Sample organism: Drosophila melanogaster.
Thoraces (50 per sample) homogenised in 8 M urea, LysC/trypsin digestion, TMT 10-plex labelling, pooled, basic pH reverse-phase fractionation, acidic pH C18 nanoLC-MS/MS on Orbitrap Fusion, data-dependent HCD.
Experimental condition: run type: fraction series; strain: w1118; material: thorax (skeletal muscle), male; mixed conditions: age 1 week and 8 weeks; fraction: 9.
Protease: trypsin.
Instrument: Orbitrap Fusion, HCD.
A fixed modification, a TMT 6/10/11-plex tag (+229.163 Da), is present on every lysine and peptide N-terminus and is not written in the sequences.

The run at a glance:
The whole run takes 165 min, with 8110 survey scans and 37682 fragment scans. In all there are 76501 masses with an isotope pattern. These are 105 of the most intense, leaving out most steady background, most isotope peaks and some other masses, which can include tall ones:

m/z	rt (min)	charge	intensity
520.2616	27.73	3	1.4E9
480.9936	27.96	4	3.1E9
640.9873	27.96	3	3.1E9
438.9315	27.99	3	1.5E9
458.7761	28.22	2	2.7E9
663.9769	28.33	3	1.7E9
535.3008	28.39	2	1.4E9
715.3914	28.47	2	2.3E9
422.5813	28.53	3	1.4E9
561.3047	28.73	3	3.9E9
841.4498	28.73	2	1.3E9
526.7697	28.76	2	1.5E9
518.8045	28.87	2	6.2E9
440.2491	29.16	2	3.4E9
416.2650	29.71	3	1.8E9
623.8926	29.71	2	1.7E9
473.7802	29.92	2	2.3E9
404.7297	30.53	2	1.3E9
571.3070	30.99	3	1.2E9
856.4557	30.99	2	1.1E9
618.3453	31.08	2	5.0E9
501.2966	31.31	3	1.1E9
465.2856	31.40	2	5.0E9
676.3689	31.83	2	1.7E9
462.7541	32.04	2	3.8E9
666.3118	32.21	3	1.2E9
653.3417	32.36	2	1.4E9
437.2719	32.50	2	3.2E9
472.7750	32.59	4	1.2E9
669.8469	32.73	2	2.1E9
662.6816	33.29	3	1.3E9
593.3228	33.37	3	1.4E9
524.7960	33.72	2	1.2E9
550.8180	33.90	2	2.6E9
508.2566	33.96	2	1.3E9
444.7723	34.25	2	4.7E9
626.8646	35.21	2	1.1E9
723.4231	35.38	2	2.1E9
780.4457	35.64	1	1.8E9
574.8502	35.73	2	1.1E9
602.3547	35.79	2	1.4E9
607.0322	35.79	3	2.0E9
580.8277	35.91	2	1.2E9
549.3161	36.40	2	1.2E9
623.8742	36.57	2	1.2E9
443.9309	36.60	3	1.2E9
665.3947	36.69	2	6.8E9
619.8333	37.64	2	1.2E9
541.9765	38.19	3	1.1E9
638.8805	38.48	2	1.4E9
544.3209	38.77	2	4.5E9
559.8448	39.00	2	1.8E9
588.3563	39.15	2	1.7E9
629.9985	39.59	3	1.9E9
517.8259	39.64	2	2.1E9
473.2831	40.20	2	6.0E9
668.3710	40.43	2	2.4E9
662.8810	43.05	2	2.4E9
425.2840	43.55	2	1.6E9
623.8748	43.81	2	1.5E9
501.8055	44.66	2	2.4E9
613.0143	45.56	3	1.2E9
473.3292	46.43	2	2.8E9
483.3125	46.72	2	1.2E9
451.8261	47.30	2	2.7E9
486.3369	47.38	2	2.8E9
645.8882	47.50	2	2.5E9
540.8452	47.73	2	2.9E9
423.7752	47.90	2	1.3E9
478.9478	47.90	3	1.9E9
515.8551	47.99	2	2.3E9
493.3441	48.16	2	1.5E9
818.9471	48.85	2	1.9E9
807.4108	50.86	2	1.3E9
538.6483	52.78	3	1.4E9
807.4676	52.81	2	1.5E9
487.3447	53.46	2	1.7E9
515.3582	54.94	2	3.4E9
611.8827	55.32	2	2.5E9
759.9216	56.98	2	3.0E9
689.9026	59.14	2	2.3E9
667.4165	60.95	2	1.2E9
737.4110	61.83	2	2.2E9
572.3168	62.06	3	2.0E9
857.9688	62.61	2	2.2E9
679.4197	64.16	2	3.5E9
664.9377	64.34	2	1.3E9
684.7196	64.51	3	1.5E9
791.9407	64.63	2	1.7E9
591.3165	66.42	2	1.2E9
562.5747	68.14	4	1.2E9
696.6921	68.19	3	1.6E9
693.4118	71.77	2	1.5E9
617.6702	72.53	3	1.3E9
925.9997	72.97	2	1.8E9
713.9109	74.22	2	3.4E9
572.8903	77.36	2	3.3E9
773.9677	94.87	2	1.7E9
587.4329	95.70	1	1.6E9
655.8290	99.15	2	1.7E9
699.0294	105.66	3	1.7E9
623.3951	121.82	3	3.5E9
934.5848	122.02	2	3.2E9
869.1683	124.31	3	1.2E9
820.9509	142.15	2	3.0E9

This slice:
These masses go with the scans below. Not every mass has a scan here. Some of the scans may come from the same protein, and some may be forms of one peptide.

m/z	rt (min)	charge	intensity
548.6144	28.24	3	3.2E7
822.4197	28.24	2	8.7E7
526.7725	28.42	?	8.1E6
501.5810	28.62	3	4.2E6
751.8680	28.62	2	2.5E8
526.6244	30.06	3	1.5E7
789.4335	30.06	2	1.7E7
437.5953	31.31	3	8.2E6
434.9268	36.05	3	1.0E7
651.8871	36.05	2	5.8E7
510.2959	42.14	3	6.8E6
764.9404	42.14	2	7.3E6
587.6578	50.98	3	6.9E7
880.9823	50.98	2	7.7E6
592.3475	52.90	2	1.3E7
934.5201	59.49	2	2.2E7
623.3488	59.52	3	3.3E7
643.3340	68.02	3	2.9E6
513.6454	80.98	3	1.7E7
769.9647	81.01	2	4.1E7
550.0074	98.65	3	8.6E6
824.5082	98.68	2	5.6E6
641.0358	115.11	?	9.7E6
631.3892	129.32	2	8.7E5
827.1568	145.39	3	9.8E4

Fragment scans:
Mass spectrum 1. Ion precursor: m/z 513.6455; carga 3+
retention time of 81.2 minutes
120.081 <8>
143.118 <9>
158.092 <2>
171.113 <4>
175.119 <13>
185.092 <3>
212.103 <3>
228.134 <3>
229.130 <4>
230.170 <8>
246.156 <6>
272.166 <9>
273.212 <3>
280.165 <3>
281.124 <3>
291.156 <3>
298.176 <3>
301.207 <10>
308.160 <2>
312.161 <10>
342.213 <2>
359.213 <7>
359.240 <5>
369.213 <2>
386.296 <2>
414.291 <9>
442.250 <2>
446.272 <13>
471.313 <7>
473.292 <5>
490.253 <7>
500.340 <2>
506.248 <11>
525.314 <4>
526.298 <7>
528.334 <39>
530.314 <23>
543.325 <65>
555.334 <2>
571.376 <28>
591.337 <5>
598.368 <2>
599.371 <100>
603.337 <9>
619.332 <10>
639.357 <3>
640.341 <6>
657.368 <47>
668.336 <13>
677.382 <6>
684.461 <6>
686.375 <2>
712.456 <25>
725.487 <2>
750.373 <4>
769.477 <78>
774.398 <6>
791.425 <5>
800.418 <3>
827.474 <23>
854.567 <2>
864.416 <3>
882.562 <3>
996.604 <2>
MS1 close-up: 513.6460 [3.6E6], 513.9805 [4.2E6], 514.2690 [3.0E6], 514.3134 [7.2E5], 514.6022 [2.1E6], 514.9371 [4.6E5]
Peak labels: int. LG-CO at 143.12, y1-NH3 at 158.09, int. LG at 171.11, y1 at 175.12, int. PS at 185.09, int. NP at 212.10, int. IN at 228.13, y2-NH3 at 229.13, whole tag at 230.17, y2 at 246.16, y5++ at 272.17, a1 at 273.21, int. PSL-H2O at 280.17, int. PSL at 298.18, b1 at 301.21, y3-NH3 at 342.21, y3 at 359.24, int. PSLA at 369.21, a2 at 386.30, b2 at 414.29, y4 at 446.27, b3 at 471.31, a4 at 500.34, y5-H2O at 525.31, y5-NH3 at 526.30, b4 at 528.33, y5 at 543.33, a5 at 571.38, b5 at 599.37, y6-H2O at 639.36, y6-NH3 at 640.34, y6 at 657.37, a6 at 684.46, b6 at 712.46, b7 at 769.48, y8 at 827.47, a8 at 854.57, b8 at 882.56, b9 at 996.60
Candidates, best first:
1) ALGGALGINPSLAR (99%)

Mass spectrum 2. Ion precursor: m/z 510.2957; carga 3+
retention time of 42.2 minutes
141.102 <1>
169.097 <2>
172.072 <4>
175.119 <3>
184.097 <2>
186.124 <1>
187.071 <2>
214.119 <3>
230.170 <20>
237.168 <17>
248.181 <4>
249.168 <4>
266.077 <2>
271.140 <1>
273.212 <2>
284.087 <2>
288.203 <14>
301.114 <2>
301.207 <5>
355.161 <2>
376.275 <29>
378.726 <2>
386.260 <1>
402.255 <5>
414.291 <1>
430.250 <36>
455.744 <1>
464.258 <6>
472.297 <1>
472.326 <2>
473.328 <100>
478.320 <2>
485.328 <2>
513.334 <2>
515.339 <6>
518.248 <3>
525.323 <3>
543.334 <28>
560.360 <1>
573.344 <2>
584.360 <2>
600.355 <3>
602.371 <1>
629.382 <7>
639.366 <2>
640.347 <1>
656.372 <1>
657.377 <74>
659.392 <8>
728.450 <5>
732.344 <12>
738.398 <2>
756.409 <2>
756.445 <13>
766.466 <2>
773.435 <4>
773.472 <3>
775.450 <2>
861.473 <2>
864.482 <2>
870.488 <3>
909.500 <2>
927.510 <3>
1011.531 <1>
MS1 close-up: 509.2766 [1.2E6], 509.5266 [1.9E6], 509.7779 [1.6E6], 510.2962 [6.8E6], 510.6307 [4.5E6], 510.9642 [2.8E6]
Peak labels: int. NG at 172.07, int. NV-CO at 186.12, int. GE at 187.07, int. NV at 214.12, whole tag at 230.17, y2++ at 237.17, int. VNG at 271.14, a1 at 273.21, int. NGE at 301.11, b1 at 301.21, y1 at 376.28, a2 at 402.26, b2 at 430.25, y2 at 473.33, a3 at 515.34, b3-H2O at 525.32, b3 at 543.33, y3-H2O at 584.36, y3 at 602.37, a4 at 629.38, b4-H2O at 639.37, b4-NH3 at 640.35, b4 at 657.38, y4 at 659.39, a5 at 728.45, y5-NH3 at 756.41, b5 at 756.45, y5 at 773.44, b6 at 870.49, b7-H2O at 909.50, b7 at 927.51
Candidates, best first:
1) AEINVNGEPK (99%)

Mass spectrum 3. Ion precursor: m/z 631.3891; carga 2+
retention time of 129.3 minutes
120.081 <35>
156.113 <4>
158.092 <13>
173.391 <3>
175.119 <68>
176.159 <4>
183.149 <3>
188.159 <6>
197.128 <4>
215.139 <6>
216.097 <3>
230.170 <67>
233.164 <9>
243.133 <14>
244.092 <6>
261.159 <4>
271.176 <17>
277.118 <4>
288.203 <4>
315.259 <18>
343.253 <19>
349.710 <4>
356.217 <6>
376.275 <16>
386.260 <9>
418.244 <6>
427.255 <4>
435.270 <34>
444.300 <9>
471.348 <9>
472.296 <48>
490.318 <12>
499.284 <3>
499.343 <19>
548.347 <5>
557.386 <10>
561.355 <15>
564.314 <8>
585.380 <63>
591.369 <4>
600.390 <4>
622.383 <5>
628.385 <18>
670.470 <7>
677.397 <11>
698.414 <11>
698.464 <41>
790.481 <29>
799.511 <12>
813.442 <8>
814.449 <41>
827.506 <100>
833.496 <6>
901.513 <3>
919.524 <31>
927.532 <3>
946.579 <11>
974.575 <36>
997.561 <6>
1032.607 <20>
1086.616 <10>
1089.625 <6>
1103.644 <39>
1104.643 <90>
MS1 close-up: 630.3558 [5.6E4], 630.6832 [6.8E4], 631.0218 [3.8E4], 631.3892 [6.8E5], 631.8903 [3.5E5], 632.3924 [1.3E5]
Peak labels: immonium F at 120.08, y1-NH3 at 158.09, y1 at 175.12, int. EL-CO at 215.14, whole tag at 230.17, int. FL-CO at 233.16, int. EL at 243.13, int. FL at 261.16, y2-NH3 at 271.18, int. EF at 277.12, y2 at 288.20, a1 at 315.26, b1 at 343.25, int. ELI at 356.22, y3-NH3 at 418.24, y3 at 435.27, a2 at 444.30, b2 at 472.30, a3 at 557.39, y4 at 564.31, b3 at 585.38, precursor-H2O++ at 622.38, a4 at 670.47, y5 at 677.40, b4 at 698.46, y6 at 790.48, a5 at 799.51, b5 at 827.51, y7-H2O at 901.51, y7 at 919.52, a6 at 946.58, b6 at 974.58
Candidates, best first:
1) LELIEFLR (99%)

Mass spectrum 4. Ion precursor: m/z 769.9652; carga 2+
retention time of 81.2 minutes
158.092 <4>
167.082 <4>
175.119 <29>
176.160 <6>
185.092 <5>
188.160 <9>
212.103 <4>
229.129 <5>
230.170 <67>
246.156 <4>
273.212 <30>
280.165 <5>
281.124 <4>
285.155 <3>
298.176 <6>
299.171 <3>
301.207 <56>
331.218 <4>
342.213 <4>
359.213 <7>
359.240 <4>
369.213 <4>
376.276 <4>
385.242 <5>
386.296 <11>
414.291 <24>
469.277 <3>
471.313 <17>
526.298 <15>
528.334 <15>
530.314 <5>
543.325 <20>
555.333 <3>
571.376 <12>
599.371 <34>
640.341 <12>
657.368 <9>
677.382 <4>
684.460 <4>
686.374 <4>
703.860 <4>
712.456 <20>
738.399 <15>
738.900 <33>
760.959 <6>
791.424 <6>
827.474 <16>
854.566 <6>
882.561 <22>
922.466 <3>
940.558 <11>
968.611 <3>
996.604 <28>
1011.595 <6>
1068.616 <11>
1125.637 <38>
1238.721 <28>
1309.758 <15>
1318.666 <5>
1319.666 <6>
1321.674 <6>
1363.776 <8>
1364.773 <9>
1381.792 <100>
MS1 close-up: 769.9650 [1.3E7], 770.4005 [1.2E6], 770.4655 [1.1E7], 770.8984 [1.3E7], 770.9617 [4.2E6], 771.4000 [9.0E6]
Same neutral mass as scan 1, in a different charge state and at about the same time. The peaks in common include that scan's b8, b9, y1, y2, y3, y5, y6 and y8.
Peak labels: y1-NH3 at 158.09, int. PS-H2O at 167.08, y1 at 175.12, int. PS at 185.09, int. NP at 212.10, y2-NH3 at 229.13, whole tag at 230.17, y2 at 246.16, a1 at 273.21, int. PSL-H2O at 280.17, int. GIN at 285.16, int. PSL at 298.18, int. LGGA at 299.17, b1 at 301.21, y3-NH3 at 342.21, y3 at 359.24, int. PSLA at 369.21, a2 at 386.30, b2 at 414.29, b3 at 471.31, y5-NH3 at 526.30, b4 at 528.33, y5 at 543.33, a5 at 571.38, b5 at 599.37, y6-NH3 at 640.34, y6 at 657.37, a6 at 684.46, b6 at 712.46, precursor-H2O++ at 760.96, y8 at 827.47, a8 at 854.57, b8 at 882.56, y9 at 940.56, a9 at 968.61, b9 at 996.60, y10 at 1011.60, y11 at 1068.62, y12 at 1125.64, y13 at 1238.72
Candidates, best first:
1) ALGGALGINPSLAR (99%)

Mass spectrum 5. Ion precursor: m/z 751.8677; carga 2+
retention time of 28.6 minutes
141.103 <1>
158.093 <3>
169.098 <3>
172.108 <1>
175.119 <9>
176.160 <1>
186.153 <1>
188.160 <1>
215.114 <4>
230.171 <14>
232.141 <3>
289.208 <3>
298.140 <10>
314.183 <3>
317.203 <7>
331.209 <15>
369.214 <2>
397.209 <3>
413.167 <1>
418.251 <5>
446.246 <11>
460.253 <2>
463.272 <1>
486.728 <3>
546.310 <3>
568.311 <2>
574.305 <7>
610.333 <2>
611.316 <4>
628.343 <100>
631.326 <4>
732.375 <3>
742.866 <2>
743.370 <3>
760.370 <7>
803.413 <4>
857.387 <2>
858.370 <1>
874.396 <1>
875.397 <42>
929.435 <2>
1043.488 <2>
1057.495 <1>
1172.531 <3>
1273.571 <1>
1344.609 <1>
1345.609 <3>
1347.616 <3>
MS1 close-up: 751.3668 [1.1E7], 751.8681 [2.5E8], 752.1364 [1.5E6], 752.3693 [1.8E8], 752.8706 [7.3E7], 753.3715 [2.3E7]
Peak labels: int. PA-CO at 141.10, y1-NH3 at 158.09, int. PA at 169.10, y1 at 175.12, y2-NH3 at 215.11, whole tag at 230.17, y2 at 232.14, a1 at 289.21, int. PAE at 298.14, y3-NH3 at 314.18, b1 at 317.20, y3 at 331.21, int. PAEV at 397.21, int. EDPA at 413.17, a2 at 418.25, b2 at 446.25, y4 at 460.25, a3 at 546.31, b3 at 574.31, y6-H2O at 610.33, y6-NH3 at 611.32, y6 at 628.34, b4 at 631.33, a5 at 732.38, precursor-H2O++ at 742.87, y7 at 743.37, b5 at 760.37, b6-H2O at 857.39, b6-NH3 at 858.37, b6 at 875.40, y9 at 929.44, b8 at 1043.49, y10 at 1057.50, b9 at 1172.53
Candidates, best first:
1) SEQGEDPAEVGR (99%)

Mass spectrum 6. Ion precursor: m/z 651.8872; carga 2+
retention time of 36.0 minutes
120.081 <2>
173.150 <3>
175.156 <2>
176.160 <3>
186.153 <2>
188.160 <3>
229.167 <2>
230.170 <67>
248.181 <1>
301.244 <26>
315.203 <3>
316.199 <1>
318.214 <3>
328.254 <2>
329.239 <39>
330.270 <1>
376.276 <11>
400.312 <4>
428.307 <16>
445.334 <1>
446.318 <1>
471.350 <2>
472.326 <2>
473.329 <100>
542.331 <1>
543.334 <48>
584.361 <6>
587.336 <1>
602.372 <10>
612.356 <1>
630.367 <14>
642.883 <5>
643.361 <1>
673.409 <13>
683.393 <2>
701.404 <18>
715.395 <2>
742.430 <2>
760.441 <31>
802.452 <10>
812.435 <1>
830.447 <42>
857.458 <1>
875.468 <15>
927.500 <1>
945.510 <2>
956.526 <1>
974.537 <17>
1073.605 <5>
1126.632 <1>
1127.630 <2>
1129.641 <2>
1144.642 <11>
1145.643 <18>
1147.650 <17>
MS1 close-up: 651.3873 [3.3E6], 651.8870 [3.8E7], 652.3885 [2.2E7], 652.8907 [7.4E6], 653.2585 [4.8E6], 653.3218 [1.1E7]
Peak labels: whole tag at 230.17, a1 at 301.24, b1 at 329.24, y1 at 376.28, a2 at 400.31, b2 at 428.31, y2 at 473.33, b3 at 543.33, y3-H2O at 584.36, y3 at 602.37, b4-H2O at 612.36, b4 at 630.37, precursor-H2O++ at 642.88, y4 at 673.41, b5-H2O at 683.39, b5 at 701.40, y5-H2O at 742.43, y5 at 760.44, a6 at 802.45, b6-H2O at 812.44, b6 at 830.45, y6-H2O at 857.46, y6 at 875.47, b7 at 927.50, y7-H2O at 956.53, y7 at 974.54
Candidates, best first:
1) VVDSAEPK (99%)

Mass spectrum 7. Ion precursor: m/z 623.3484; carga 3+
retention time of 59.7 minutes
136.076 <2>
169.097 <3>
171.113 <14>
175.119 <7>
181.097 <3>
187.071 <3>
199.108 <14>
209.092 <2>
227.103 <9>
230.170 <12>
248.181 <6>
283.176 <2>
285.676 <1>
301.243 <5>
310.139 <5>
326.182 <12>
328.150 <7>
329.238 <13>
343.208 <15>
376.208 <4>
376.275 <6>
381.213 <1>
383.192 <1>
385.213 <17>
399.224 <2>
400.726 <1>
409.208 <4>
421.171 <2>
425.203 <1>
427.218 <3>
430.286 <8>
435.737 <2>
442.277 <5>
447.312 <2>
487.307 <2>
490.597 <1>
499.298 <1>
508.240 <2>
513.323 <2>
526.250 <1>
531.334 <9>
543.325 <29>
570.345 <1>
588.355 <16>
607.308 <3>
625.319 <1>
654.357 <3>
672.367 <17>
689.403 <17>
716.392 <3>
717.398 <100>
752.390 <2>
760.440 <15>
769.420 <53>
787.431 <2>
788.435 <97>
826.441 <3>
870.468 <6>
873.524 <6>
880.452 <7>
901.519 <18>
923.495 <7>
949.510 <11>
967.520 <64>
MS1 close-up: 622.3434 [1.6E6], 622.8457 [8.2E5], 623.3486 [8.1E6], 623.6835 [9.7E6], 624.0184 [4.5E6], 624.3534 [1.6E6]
Peak labels: int. PA at 169.10, int. PT-CO at 171.11, y1 at 175.12, int. PT-H2O at 181.10, int. GE at 187.07, int. PT at 199.11, int. PE-H2O at 209.09, int. PE at 227.10, whole tag at 230.17, a1 at 301.24, int. TPE-H2O at 310.14, y3-NH3 at 326.18, int. TPE at 328.15, b1 at 329.24, y3 at 343.21, y7-H2O++ at 376.21, y7++ at 385.21, int. PTPE at 425.20, int. PETV at 427.22, b2 at 430.29, y8++ at 435.74, y4 at 442.28, b3-H2O at 513.32, int. PTPET at 526.25, b3 at 531.33, y5 at 543.33, b4-H2O at 570.35, b4 at 588.36, int. PTPETV at 625.32, y6-H2O at 654.36, y6 at 672.37, a5 at 689.40, b5 at 717.40, y7-NH3 at 752.39, a6 at 760.44, y7 at 769.42, b6 at 788.44, y8 at 870.47, a7 at 873.52, b7 at 901.52, y9-H2O at 949.51, y9 at 967.52
Candidates, best first:
1) VTTGEAIPTPETVPAR (99%)

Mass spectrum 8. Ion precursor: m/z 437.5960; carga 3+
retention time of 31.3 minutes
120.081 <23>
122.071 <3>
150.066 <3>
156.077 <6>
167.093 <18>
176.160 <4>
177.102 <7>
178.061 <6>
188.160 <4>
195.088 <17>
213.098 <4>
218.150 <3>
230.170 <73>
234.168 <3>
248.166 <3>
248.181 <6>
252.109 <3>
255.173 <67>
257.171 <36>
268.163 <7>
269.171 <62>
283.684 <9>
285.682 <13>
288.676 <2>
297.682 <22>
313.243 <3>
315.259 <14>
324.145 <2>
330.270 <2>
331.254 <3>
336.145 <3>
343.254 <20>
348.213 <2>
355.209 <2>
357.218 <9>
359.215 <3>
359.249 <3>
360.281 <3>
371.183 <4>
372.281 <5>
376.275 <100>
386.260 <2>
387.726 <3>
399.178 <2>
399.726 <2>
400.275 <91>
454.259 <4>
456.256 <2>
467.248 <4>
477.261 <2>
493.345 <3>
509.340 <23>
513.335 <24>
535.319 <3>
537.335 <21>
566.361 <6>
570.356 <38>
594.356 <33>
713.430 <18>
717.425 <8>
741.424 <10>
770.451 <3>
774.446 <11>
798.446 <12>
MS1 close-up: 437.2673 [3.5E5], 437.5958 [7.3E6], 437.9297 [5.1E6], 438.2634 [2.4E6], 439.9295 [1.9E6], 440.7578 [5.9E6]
Peak labels: immonium F at 120.08, int. GH-CO at 167.09, int. GH at 195.09, whole tag at 230.17, int. GHG at 252.11, y2++ at 257.17, b3++ at 269.17, y3++ at 285.68, b4-H2O++ at 288.68, b4++ at 297.68, a1 at 315.26, b1 at 343.25, y4++ at 359.22, y1-NH3 at 359.25, a2 at 372.28, y1 at 376.28, y5++ at 387.73, int. GHGF at 399.18, b6++ at 399.73, b2 at 400.28, y6++ at 456.26, a3 at 509.34, y2 at 513.34, b3 at 537.34, a4 at 566.36, y3 at 570.36, b4 at 594.36, a5 at 713.43, y4 at 717.43, b5 at 741.42, a6 at 770.45, y5 at 774.45, b6 at 798.45
Candidates, best first:
1) LGHGFGHK (99%)

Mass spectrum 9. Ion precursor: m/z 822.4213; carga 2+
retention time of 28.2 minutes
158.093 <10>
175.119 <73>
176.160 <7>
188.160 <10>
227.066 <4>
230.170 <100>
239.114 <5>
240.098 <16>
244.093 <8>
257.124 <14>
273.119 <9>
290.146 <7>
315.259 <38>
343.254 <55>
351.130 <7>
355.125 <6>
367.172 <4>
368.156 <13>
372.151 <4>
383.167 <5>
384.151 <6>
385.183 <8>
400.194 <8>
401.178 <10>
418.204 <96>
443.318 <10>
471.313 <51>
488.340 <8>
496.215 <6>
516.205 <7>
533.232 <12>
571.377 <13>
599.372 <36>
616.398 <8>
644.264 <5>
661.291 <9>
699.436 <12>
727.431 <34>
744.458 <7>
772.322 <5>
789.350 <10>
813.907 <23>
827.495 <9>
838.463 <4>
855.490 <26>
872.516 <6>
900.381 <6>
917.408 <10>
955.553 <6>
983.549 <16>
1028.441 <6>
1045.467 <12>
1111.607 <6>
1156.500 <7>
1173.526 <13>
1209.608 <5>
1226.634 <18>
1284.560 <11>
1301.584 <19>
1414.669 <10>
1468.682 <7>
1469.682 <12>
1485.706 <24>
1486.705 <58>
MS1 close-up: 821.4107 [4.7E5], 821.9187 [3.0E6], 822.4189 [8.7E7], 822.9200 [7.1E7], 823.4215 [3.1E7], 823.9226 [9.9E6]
Peak labels: y1-NH3 at 158.09, y1 at 175.12, whole tag at 230.17, int. QD at 244.09, int. QQ at 257.12, y2-NH3 at 273.12, y2 at 290.15, a1 at 315.26, b1 at 343.25, int. QQD at 372.15, int. QQQ at 385.18, y3-H2O at 400.19, y3-NH3 at 401.18, y3 at 418.20, a2 at 443.32, b2 at 471.31, y4-NH3 at 516.21, y4 at 533.23, a3 at 571.38, b3 at 599.37, y5-NH3 at 644.26, y5 at 661.29, a4 at 699.44, b4 at 727.43, y6-NH3 at 772.32, y6 at 789.35, precursor-NH3++ at 813.91, a5 at 827.50, b5-NH3 at 838.46, b5 at 855.49, y7-NH3 at 900.38, y7 at 917.41, a6 at 955.55, b6 at 983.55, y8-NH3 at 1028.44, y8 at 1045.47, b7 at 1111.61, y9-NH3 at 1156.50, y9 at 1173.53, b8-NH3 at 1209.61, b8 at 1226.63, y10-NH3 at 1284.56, y10 at 1301.58
Candidates, best first:
1) LQQQQQQDQDR (99%)

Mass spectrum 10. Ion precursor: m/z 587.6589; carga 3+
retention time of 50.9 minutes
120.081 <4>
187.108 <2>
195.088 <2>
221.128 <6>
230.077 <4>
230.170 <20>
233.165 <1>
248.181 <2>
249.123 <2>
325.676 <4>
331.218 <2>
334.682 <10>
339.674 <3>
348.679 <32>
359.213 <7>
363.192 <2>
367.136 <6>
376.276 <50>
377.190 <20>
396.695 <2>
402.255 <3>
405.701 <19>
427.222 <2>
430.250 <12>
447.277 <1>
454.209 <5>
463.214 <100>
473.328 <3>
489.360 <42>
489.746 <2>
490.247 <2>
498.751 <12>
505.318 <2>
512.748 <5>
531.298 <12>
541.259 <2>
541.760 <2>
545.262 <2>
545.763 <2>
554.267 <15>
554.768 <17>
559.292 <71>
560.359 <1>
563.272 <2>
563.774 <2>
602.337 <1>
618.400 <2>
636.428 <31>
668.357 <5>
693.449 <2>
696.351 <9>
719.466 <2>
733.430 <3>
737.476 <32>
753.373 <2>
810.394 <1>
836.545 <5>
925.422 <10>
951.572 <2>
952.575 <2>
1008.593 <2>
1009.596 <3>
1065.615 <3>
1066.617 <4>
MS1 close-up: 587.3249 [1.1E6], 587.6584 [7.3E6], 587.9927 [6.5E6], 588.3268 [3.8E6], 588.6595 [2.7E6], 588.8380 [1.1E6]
Peak labels: immonium F at 120.08, int. HG at 195.09, int. TF-CO at 221.13, int. GGD at 230.08, whole tag at 230.17, int. TF at 249.12, a1 at 331.22, b4-H2O++ at 339.67, b4++ at 348.68, b1 at 359.21, int. HGGD at 367.14, y1 at 376.28, b5++ at 377.19, b6-H2O++ at 396.70, a2 at 402.26, b6++ at 405.70, b2 at 430.25, b7-H2O++ at 454.21, b7++ at 463.21, y2 at 489.36, b8++ at 512.75, a3 at 531.30, b9-H2O++ at 554.27, b9-H2O++ M+1 at 554.77, b3 at 559.29, b9++ at 563.27, b9++ M+1 at 563.77, y3 at 636.43, a4 at 668.36, b4 at 696.35, y4-H2O at 719.47, y4 at 737.48, b5 at 753.37, b6 at 810.39, y5 at 836.55, b7 at 925.42, y6 at 951.57, y6 M+1 at 952.58, y7 at 1008.59, y7 M+1 at 1009.60, y8 at 1065.62, y8 M+1 at 1066.62
Candidates, best first:
1) EAEHGGDVTFLK (99%)

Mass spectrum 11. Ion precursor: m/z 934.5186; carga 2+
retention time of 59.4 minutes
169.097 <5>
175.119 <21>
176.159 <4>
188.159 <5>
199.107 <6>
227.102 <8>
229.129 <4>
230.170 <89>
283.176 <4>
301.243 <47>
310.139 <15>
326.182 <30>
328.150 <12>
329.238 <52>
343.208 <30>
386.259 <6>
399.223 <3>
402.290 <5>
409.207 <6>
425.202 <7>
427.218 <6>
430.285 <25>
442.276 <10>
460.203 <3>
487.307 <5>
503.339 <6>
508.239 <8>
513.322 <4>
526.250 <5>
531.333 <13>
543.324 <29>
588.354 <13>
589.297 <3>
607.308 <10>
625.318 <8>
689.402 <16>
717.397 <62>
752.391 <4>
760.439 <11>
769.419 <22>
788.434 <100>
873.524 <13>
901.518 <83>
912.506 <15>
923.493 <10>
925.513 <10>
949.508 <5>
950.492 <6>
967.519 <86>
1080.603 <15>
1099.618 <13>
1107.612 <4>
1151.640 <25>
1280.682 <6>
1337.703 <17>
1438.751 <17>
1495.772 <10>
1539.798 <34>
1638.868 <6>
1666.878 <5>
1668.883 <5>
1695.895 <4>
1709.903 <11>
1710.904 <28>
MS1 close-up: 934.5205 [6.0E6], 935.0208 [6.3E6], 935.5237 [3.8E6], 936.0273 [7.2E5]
The same neutral mass as scan 7, in a different charge state and at about the same time. Shared peaks include that scan's b6, b7, y1, y3, y4, y5, y7 and y9.
Peak labels: int. PA at 169.10, y1 at 175.12, int. PT at 199.11, int. PE at 227.10, y2-NH3 at 229.13, whole tag at 230.17, a1 at 301.24, int. TPE-H2O at 310.14, y3-NH3 at 326.18, int. TPE at 328.15, b1 at 329.24, y3 at 343.21, a2 at 402.29, int. PTPE at 425.20, int. PETV at 427.22, b2 at 430.29, y4 at 442.28, a3 at 503.34, b3-H2O at 513.32, int. PTPET at 526.25, b3 at 531.33, y5 at 543.32, b4 at 588.35, int. PTPETV at 625.32, a5 at 689.40, b5 at 717.40, y7-NH3 at 752.39, a6 at 760.44, y7 at 769.42, b6 at 788.43, a7 at 873.52, b7 at 901.52, precursor-H2O++ at 925.51, y9-H2O at 949.51, y9-NH3 at 950.49, y9 at 967.52, y10 at 1080.60, b9 at 1099.62, y11 at 1151.64, y12 at 1280.68, y13 at 1337.70, y14 at 1438.75, y15 at 1539.80
Candidates, best first:
1) VTTGEAIPTPETVPAR (99%)

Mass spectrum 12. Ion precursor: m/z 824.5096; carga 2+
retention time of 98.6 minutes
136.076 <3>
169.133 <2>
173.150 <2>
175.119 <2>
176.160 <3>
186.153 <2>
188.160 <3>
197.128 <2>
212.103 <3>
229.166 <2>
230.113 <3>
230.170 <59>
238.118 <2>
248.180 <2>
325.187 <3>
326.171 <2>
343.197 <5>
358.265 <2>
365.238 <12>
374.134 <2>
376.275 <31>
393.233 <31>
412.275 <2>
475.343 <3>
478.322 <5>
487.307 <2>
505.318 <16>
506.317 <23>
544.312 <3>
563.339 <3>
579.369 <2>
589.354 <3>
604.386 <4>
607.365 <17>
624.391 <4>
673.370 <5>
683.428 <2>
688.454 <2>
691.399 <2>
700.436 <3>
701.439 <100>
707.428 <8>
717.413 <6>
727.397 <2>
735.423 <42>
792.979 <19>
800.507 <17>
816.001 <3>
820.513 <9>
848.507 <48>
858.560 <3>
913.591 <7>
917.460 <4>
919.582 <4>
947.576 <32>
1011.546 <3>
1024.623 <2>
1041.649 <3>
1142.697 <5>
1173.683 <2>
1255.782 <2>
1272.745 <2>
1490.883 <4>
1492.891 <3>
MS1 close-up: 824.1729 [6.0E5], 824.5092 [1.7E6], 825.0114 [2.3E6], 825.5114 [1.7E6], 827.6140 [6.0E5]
Peak labels: immonium Y at 136.08, int. VP-CO at 169.13, int. VP at 197.13, int. TQ-H2O at 212.10, int. TQ at 230.11, whole tag at 230.17, int. LTQ-H2O at 325.19, int. PVE at 326.17, int. LTQ at 343.20, y1-H2O at 358.27, a1 at 365.24, y1 at 376.28, b1 at 393.23, a2 at 478.32, y2-H2O at 487.31, y2 at 505.32, b2 at 506.32, y8-NH3++ at 563.34, a3 at 579.37, b3-H2O at 589.35, y3 at 604.39, b3 at 607.37, y4-H2O at 683.43, y4 at 701.44, a4 at 707.43, b4-H2O at 717.41, b4 at 735.42, y5 at 800.51, precursor-NH3++ at 816.00, a5 at 820.51, b5 at 848.51, y6 at 913.59, a6 at 919.58, b6 at 947.58, y7-NH3 at 1024.62, y7 at 1041.65, y8 at 1142.70, y9 at 1255.78, b9 at 1272.75
Candidates, best first:
1) YLTQLVPVEK (99%)

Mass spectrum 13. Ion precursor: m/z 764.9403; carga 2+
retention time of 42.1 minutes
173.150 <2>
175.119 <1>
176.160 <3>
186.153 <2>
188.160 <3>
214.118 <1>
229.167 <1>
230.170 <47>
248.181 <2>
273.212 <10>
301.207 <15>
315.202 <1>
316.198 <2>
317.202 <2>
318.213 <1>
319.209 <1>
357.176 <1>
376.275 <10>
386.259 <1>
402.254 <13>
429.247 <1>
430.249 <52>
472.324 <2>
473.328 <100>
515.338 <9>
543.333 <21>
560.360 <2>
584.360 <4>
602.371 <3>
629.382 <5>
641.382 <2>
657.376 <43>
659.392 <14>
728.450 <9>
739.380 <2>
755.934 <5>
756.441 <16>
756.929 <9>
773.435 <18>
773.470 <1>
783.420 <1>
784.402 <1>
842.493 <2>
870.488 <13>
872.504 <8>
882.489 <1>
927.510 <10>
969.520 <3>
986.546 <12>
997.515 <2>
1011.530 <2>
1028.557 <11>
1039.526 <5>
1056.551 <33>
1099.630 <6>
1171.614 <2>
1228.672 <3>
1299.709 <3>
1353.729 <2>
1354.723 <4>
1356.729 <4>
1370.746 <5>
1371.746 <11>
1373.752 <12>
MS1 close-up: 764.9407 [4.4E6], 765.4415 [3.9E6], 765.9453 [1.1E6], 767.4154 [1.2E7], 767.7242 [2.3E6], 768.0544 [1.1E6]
Same neutral mass as scan 2, at another charge and at about the same time. Recurring here: that scan's b5, b6, b7, y1, y2, y3, y4 and y5.
Peak labels: int. NV at 214.12, whole tag at 230.17, a1 at 273.21, b1 at 301.21, int. EIN at 357.18, y1 at 376.28, a2 at 402.25, b2 at 430.25, y2 at 473.33, a3 at 515.34, b3 at 543.33, y3-H2O at 584.36, y3 at 602.37, a4 at 629.38, y4-H2O at 641.38, b4 at 657.38, y4 at 659.39, a5 at 728.45, precursor-H2O++ at 755.93, b5 at 756.44, y5 at 773.44, a6 at 842.49, b6 at 870.49, y6 at 872.50, b7 at 927.51, y7-NH3 at 969.52, y7 at 986.55, a8 at 1028.56, b8-NH3 at 1039.53, b8 at 1056.55, y8 at 1099.63, y9 at 1228.67
Candidates, best first:
1) AEINVNGEPK (99%)

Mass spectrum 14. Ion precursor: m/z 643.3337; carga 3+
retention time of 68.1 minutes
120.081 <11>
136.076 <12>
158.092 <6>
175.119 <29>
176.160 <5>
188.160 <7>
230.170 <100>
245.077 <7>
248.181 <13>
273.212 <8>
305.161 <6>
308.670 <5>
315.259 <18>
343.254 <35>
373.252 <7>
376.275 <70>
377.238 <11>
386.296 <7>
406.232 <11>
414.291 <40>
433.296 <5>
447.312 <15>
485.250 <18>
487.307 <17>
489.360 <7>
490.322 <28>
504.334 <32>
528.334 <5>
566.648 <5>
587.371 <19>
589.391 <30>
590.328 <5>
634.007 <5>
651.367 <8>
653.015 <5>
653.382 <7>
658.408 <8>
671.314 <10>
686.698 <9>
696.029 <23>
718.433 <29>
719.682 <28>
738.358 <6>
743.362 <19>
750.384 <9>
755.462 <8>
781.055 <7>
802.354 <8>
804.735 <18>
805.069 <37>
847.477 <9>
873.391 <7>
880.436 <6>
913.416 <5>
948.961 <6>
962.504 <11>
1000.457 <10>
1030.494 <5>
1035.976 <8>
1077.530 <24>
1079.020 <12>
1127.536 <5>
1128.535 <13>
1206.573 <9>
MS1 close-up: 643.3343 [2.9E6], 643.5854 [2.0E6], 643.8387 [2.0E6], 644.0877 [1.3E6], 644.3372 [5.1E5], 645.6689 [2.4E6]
Peak labels: immonium F at 120.08, whole tag at 230.17, y1 at 376.28, b1 at 377.24, y2-NH3 at 487.31, b2 at 490.32, y2 at 504.33, y3-CH4SO at 587.37, b3 at 589.39, y3 at 651.37, y4-CH4SO at 658.41, b4 at 718.43, b5 at 847.48, b6 at 962.50, b7 at 1077.53, b8 at 1206.57
Candidates, best first:
1) FIVEEDDEAM(ox)QK (90%)

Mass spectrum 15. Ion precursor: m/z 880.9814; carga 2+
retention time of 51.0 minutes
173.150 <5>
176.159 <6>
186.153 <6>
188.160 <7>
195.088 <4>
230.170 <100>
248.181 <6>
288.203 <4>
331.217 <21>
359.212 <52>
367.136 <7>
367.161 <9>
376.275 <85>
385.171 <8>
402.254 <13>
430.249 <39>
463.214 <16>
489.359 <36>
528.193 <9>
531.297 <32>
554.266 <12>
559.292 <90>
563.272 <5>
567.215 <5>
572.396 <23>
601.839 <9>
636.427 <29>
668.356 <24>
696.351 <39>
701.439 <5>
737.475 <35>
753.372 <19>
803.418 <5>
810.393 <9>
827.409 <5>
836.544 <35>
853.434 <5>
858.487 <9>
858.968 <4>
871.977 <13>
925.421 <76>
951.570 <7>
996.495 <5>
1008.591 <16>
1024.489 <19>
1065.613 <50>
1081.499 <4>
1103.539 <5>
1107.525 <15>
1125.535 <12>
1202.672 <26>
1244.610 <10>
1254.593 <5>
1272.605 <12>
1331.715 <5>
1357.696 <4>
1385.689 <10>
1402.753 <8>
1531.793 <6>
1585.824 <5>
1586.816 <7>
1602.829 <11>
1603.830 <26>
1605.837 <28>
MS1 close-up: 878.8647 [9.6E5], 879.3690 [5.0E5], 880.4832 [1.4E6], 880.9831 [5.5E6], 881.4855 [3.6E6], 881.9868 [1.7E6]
Same neutral mass as scan 10, in a different charge state and at about the same time. The peaks in common include that scan's y1, y2, y3, y4, y5, y6, y7 and y8.
Peak labels: int. HG at 195.09, whole tag at 230.17, a1 at 331.22, b1 at 359.21, int. HGGD at 367.14, y1 at 376.28, a2 at 402.25, b2 at 430.25, b7++ at 463.21, y2 at 489.36, a3 at 531.30, b9-H2O++ at 554.27, b3 at 559.29, b9++ at 563.27, y9++ at 601.84, y3 at 636.43, a4 at 668.36, b4 at 696.35, y4 at 737.48, b5 at 753.37, b6 at 810.39, y5 at 836.54, precursor-H2O++ at 871.98, b7 at 925.42, y6 at 951.57, a8 at 996.50, y7 at 1008.59, b8 at 1024.49, y8 at 1065.61, b9-H2O at 1107.53, b9 at 1125.54, y9 at 1202.67, a10 at 1244.61, b10-H2O at 1254.59, b10 at 1272.61, y10 at 1331.72, a11 at 1357.70, b11 at 1385.69, y11 at 1402.75
Candidates, best first:
1) EAEHGGDVTFLK (99%)

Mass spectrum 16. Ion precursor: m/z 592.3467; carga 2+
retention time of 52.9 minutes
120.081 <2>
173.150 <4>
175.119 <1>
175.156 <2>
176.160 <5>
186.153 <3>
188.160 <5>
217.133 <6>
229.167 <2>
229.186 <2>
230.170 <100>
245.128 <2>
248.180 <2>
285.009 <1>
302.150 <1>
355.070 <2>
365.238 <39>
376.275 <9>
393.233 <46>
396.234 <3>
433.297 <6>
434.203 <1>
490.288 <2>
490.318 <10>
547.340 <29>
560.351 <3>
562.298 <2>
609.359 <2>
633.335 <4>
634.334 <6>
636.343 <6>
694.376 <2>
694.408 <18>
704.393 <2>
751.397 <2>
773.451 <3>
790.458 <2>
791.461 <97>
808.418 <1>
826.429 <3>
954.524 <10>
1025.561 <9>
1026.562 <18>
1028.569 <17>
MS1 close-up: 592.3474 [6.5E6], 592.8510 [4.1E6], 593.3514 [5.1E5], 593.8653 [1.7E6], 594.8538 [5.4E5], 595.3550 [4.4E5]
Peak labels: immonium F at 120.08, int. PF-CO at 217.13, whole tag at 230.17, int. PF at 245.13, int. PFG at 302.15, a1 at 365.24, y1 at 376.28, b1 at 393.23, y6++ at 396.23, y2 at 433.30, b2 at 490.29, y3 at 490.32, y4 at 547.34, a3 at 609.36, b4 at 694.38, y5 at 694.41, b5 at 751.40, y6 at 791.46, b6 at 808.42
Candidates, best first:
1) YPFGGGK (99%)

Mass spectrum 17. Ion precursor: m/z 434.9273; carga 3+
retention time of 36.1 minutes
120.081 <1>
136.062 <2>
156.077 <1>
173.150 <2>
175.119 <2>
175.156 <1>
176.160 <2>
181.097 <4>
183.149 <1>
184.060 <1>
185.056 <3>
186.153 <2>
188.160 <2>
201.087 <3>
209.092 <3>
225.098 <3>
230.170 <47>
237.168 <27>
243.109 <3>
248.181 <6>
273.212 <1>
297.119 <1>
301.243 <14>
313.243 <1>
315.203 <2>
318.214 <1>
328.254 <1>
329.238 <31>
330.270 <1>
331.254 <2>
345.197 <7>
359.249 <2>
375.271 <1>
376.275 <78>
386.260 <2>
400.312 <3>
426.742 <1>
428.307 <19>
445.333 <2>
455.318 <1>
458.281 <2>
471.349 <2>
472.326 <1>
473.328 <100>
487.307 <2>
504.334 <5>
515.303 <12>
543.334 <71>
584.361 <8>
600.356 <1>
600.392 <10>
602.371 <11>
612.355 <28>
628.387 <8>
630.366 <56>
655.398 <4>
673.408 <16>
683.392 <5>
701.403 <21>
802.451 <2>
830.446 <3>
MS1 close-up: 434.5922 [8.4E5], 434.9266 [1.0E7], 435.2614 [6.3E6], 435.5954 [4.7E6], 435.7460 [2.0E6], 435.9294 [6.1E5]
The same neutral mass as scan 6, at another charge and at about the same time. The peaks in common include scan 6's b3, b4, b5, b6, y1, y2, y3 and y4.
Peak labels: int. AE at 201.09, whole tag at 230.17, y2++ at 237.17, a1 at 301.24, b1 at 329.24, y1-NH3 at 359.25, y1 at 376.28, a2 at 400.31, b2 at 428.31, y2-H2O at 455.32, y2 at 473.33, b3 at 543.33, y3-H2O at 584.36, y3 at 602.37, b4-H2O at 612.36, b4 at 630.37, y4-H2O at 655.40, y4 at 673.41, b5-H2O at 683.39, b5 at 701.40, a6 at 802.45, b6 at 830.45
Candidates, best first:
1) VVDSAEPK (99%)

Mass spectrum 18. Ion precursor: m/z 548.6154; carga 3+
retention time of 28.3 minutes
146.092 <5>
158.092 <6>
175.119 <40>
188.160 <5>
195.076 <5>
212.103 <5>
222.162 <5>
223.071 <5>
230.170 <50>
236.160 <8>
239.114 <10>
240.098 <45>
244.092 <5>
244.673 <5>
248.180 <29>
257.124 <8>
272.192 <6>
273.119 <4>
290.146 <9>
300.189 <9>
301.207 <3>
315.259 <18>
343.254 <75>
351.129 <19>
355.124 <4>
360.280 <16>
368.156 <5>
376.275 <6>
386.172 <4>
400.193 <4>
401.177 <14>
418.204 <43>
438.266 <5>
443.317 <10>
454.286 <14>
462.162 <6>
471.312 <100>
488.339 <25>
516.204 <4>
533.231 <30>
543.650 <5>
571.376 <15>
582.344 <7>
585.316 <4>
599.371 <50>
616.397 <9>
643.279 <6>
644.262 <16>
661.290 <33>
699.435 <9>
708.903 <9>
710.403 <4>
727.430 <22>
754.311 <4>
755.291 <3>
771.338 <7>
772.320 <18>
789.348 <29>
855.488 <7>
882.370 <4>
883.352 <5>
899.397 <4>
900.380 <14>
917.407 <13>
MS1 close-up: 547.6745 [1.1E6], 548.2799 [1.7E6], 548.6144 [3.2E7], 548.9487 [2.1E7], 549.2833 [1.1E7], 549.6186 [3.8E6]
Same neutral mass as scan 9, in a different charge state and at about the same time. Shared peaks include that scan's b5, y1, y2, y3, y4, y5, y6 and y7.
Peak labels: y1-NH3 at 158.09, y1 at 175.12, whole tag at 230.17, int. QD at 244.09, int. QQ at 257.12, y2-NH3 at 273.12, y2 at 290.15, a1 at 315.26, b1 at 343.25, y6-H2O++ at 386.17, y3-H2O at 400.19, y3-NH3 at 401.18, y3 at 418.20, a2 at 443.32, b2-NH3 at 454.29, b2 at 471.31, y4-NH3 at 516.20, y4 at 533.23, a3 at 571.38, b3-NH3 at 582.34, b3 at 599.37, y5-H2O at 643.28, y5-NH3 at 644.26, y5 at 661.29, a4 at 699.44, b4-NH3 at 710.40, b4 at 727.43, y6-H2O at 771.34, y6-NH3 at 772.32, y6 at 789.35, b5 at 855.49, y7-H2O at 899.40, y7-NH3 at 900.38, y7 at 917.41
Candidates, best first:
1) LQQQQQQDQDR (99%)

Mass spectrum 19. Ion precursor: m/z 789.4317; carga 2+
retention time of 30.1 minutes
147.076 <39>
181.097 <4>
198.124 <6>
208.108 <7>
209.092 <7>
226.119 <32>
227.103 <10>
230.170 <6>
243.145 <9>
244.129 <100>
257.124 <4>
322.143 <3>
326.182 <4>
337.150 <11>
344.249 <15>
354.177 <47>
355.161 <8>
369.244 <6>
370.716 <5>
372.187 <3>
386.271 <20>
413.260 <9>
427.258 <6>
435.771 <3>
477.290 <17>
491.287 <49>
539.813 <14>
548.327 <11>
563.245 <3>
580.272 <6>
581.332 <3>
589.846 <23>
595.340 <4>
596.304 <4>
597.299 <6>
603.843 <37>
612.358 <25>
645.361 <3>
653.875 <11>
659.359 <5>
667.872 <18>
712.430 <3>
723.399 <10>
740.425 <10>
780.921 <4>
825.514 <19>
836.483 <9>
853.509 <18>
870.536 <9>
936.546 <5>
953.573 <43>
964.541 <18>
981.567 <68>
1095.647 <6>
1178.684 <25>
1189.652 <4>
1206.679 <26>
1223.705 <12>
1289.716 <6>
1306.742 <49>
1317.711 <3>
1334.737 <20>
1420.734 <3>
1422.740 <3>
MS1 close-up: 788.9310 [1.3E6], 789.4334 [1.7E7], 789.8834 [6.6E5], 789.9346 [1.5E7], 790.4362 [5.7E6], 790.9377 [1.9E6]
Peak labels: y1 at 147.08, y2-H2O at 226.12, y2-NH3 at 227.10, whole tag at 230.17, y2 at 244.13, int. QQ at 257.12, y3-H2O at 354.18, y3-NH3 at 355.16, y3 at 372.19, b1 at 386.27, b5++ at 427.26, b6++ at 491.29, b7++ at 539.81, y5-NH3 at 580.27, b3-NH3 at 595.34, int. PEQLQ at 596.30, y5 at 597.30, b8++ at 603.84, b9-NH3++ at 659.36, b9++ at 667.87, a4 at 712.43, b4-NH3 at 723.40, b4 at 740.43, precursor-NH3++ at 780.92, a5 at 825.51, b5-NH3 at 836.48, b5 at 853.51, a6 at 953.57, b6-NH3 at 964.54, b6 at 981.57, a8 at 1178.68, b8-NH3 at 1189.65, b8 at 1206.68, a9 at 1306.74, b9-NH3 at 1317.71, b9 at 1334.74
Candidates, best first:
1) RPEQLQPQQPQ (99%)

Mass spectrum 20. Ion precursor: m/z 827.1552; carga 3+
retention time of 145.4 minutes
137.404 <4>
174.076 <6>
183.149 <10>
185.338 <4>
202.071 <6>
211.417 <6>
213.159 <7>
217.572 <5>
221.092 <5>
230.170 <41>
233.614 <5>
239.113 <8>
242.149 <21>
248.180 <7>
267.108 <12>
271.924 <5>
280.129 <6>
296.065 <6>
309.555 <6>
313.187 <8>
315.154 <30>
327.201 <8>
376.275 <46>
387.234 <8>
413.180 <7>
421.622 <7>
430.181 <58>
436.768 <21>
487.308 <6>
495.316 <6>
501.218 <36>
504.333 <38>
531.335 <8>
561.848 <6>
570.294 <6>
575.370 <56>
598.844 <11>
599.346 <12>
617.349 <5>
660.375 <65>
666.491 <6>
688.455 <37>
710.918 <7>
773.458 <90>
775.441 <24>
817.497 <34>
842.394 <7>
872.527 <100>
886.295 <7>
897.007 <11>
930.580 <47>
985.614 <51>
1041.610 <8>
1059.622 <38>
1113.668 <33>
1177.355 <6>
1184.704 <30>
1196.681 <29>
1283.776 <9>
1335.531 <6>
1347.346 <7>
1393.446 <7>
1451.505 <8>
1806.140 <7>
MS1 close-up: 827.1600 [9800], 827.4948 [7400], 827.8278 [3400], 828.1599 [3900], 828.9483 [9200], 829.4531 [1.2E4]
Peak labels: int. IV at 213.16, whole tag at 230.17, int. HE-CO at 239.11, int. LQ at 242.15, int. HE at 267.11, int. LQA at 313.19, y1 at 376.28, y2-NH3 at 487.31, y2 at 504.33, b3 at 531.34, y3 at 575.37, y8++ at 598.84, y8++ M+1 at 599.35, b4 at 660.38, y4 at 688.46, b11++ at 710.92, b5 at 773.46, b12++ at 775.44, y5 at 817.50, b6 at 872.53, y6 at 930.58, b7 at 985.61, y7-H2O at 1041.61, y7 at 1059.62, b8 at 1113.67, b9 at 1184.70, y8 at 1196.68, b10 at 1283.78
Candidates, best first:
1) STLEIVLQAVHELELAQK (99%)

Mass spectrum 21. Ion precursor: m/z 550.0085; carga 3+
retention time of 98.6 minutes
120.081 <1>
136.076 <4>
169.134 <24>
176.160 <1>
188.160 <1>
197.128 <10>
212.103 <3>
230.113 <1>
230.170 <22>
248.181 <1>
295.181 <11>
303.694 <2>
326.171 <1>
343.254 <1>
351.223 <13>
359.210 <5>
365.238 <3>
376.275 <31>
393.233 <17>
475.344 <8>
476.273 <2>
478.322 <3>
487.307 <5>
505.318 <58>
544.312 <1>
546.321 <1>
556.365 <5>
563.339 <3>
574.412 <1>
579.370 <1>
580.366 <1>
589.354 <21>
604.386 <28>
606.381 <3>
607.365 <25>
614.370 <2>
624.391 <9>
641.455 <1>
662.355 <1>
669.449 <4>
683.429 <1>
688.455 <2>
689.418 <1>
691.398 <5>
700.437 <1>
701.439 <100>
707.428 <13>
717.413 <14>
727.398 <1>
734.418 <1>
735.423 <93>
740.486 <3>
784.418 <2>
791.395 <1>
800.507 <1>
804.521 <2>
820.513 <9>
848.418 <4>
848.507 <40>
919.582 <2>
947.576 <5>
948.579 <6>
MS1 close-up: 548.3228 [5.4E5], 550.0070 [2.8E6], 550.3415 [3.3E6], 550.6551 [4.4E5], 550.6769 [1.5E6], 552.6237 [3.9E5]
Same neutral mass as scan 12, in a different charge state and at about the same time. Recurring here: scan 12's b4, b5, b6, y1, y2, y3, y4 and y5.
Peak labels: immonium Y at 136.08, int. VP-CO at 169.13, int. VP at 197.13, int. TQ-H2O at 212.10, int. TQ at 230.11, whole tag at 230.17, int. PVE at 326.17, y4++ at 351.22, a1 at 365.24, y1 at 376.28, b1 at 393.23, a2 at 478.32, y2-H2O at 487.31, y2 at 505.32, y8-NH3++ at 563.34, a3 at 579.37, b3-H2O at 589.35, y3 at 604.39, b3 at 607.37, y4-H2O at 683.43, y4 at 701.44, a4 at 707.43, b4-H2O at 717.41, b4 at 735.42, y5 at 800.51, a5 at 820.51, b5 at 848.51, a6 at 919.58, b6 at 947.58, b6 M+1 at 948.58
Candidates, best first:
1) YLTQLVPVEK (99%)

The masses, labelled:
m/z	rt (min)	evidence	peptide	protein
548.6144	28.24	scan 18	LQQQQQQDQDR	IP13321p (Q9W4C1)
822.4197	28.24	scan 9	LQQQQQQDQDR	IP13321p (Q9W4C1)
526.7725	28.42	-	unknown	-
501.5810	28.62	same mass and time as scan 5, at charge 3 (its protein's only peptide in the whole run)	SEQGEDPAEVGR	Pka-R1-RO (rests on one peptide)
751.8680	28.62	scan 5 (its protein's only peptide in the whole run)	SEQGEDPAEVGR	Pka-R1-RO (rests on one peptide)
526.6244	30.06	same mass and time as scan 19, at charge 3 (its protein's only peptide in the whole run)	RPEQLQPQQPQ	Piezo (rests on one peptide)
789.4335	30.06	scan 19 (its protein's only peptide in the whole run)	RPEQLQPQQPQ	Piezo (rests on one peptide)
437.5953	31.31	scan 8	LGHGFGHK	IP13321p (Q9W4C1)
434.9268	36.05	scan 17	VVDSAEPK	LD45254p (Q9V9U3)
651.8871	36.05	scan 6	VVDSAEPK	LD45254p (Q9V9U3)
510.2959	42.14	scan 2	AEINVNGEPK	LD45254p (Q9V9U3)
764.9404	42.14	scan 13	AEINVNGEPK	LD45254p (Q9V9U3)
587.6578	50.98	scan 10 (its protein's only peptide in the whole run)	EAEHGGDVTFLK	TyrRS (rests on one peptide)
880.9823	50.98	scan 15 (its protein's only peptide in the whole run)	EAEHGGDVTFLK	TyrRS (rests on one peptide)
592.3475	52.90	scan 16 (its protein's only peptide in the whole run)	YPFGGGK	FI19410p1 (H5V8B2) (rests on one peptide)
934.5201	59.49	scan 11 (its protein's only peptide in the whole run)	VTTGEAIPTPETVPAR	endos (rests on one peptide)
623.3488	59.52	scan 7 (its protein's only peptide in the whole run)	VTTGEAIPTPETVPAR	endos (rests on one peptide)
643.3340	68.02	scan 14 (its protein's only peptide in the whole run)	FIVEEDDEAM(ox)QK	TpnC47D (rests on one peptide)
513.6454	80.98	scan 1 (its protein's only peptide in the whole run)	ALGGALGINPSLAR	Sfp60F (rests on one peptide)
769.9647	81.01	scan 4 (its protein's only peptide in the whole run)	ALGGALGINPSLAR	Sfp60F (rests on one peptide)
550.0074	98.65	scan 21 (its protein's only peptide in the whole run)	YLTQLVPVEK	RE10231p (Q9VL57) (rests on one peptide)
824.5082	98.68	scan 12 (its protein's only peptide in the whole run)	YLTQLVPVEK	RE10231p (Q9VL57) (rests on one peptide)
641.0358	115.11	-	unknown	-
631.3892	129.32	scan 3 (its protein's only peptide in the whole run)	LELIEFLR	Ns3 (rests on one peptide)
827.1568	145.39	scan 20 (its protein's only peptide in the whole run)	STLEIVLQAVHELELAQK	Ctr9 (rests on one peptide)

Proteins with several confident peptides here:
- Scans 2, 6, 13 and 17: 2 peptides of LD45254p (anon-WO0118547.398, Q9V9U3). These scans cover residues 399-406 and 462-471 of its 489 residues.
- Scans 8, 9 and 18: 2 peptides of IP13321p (Dmel\CG15784, Q9W4C1). These scans cover residues 7-17 and 186-193 of its 554 residues.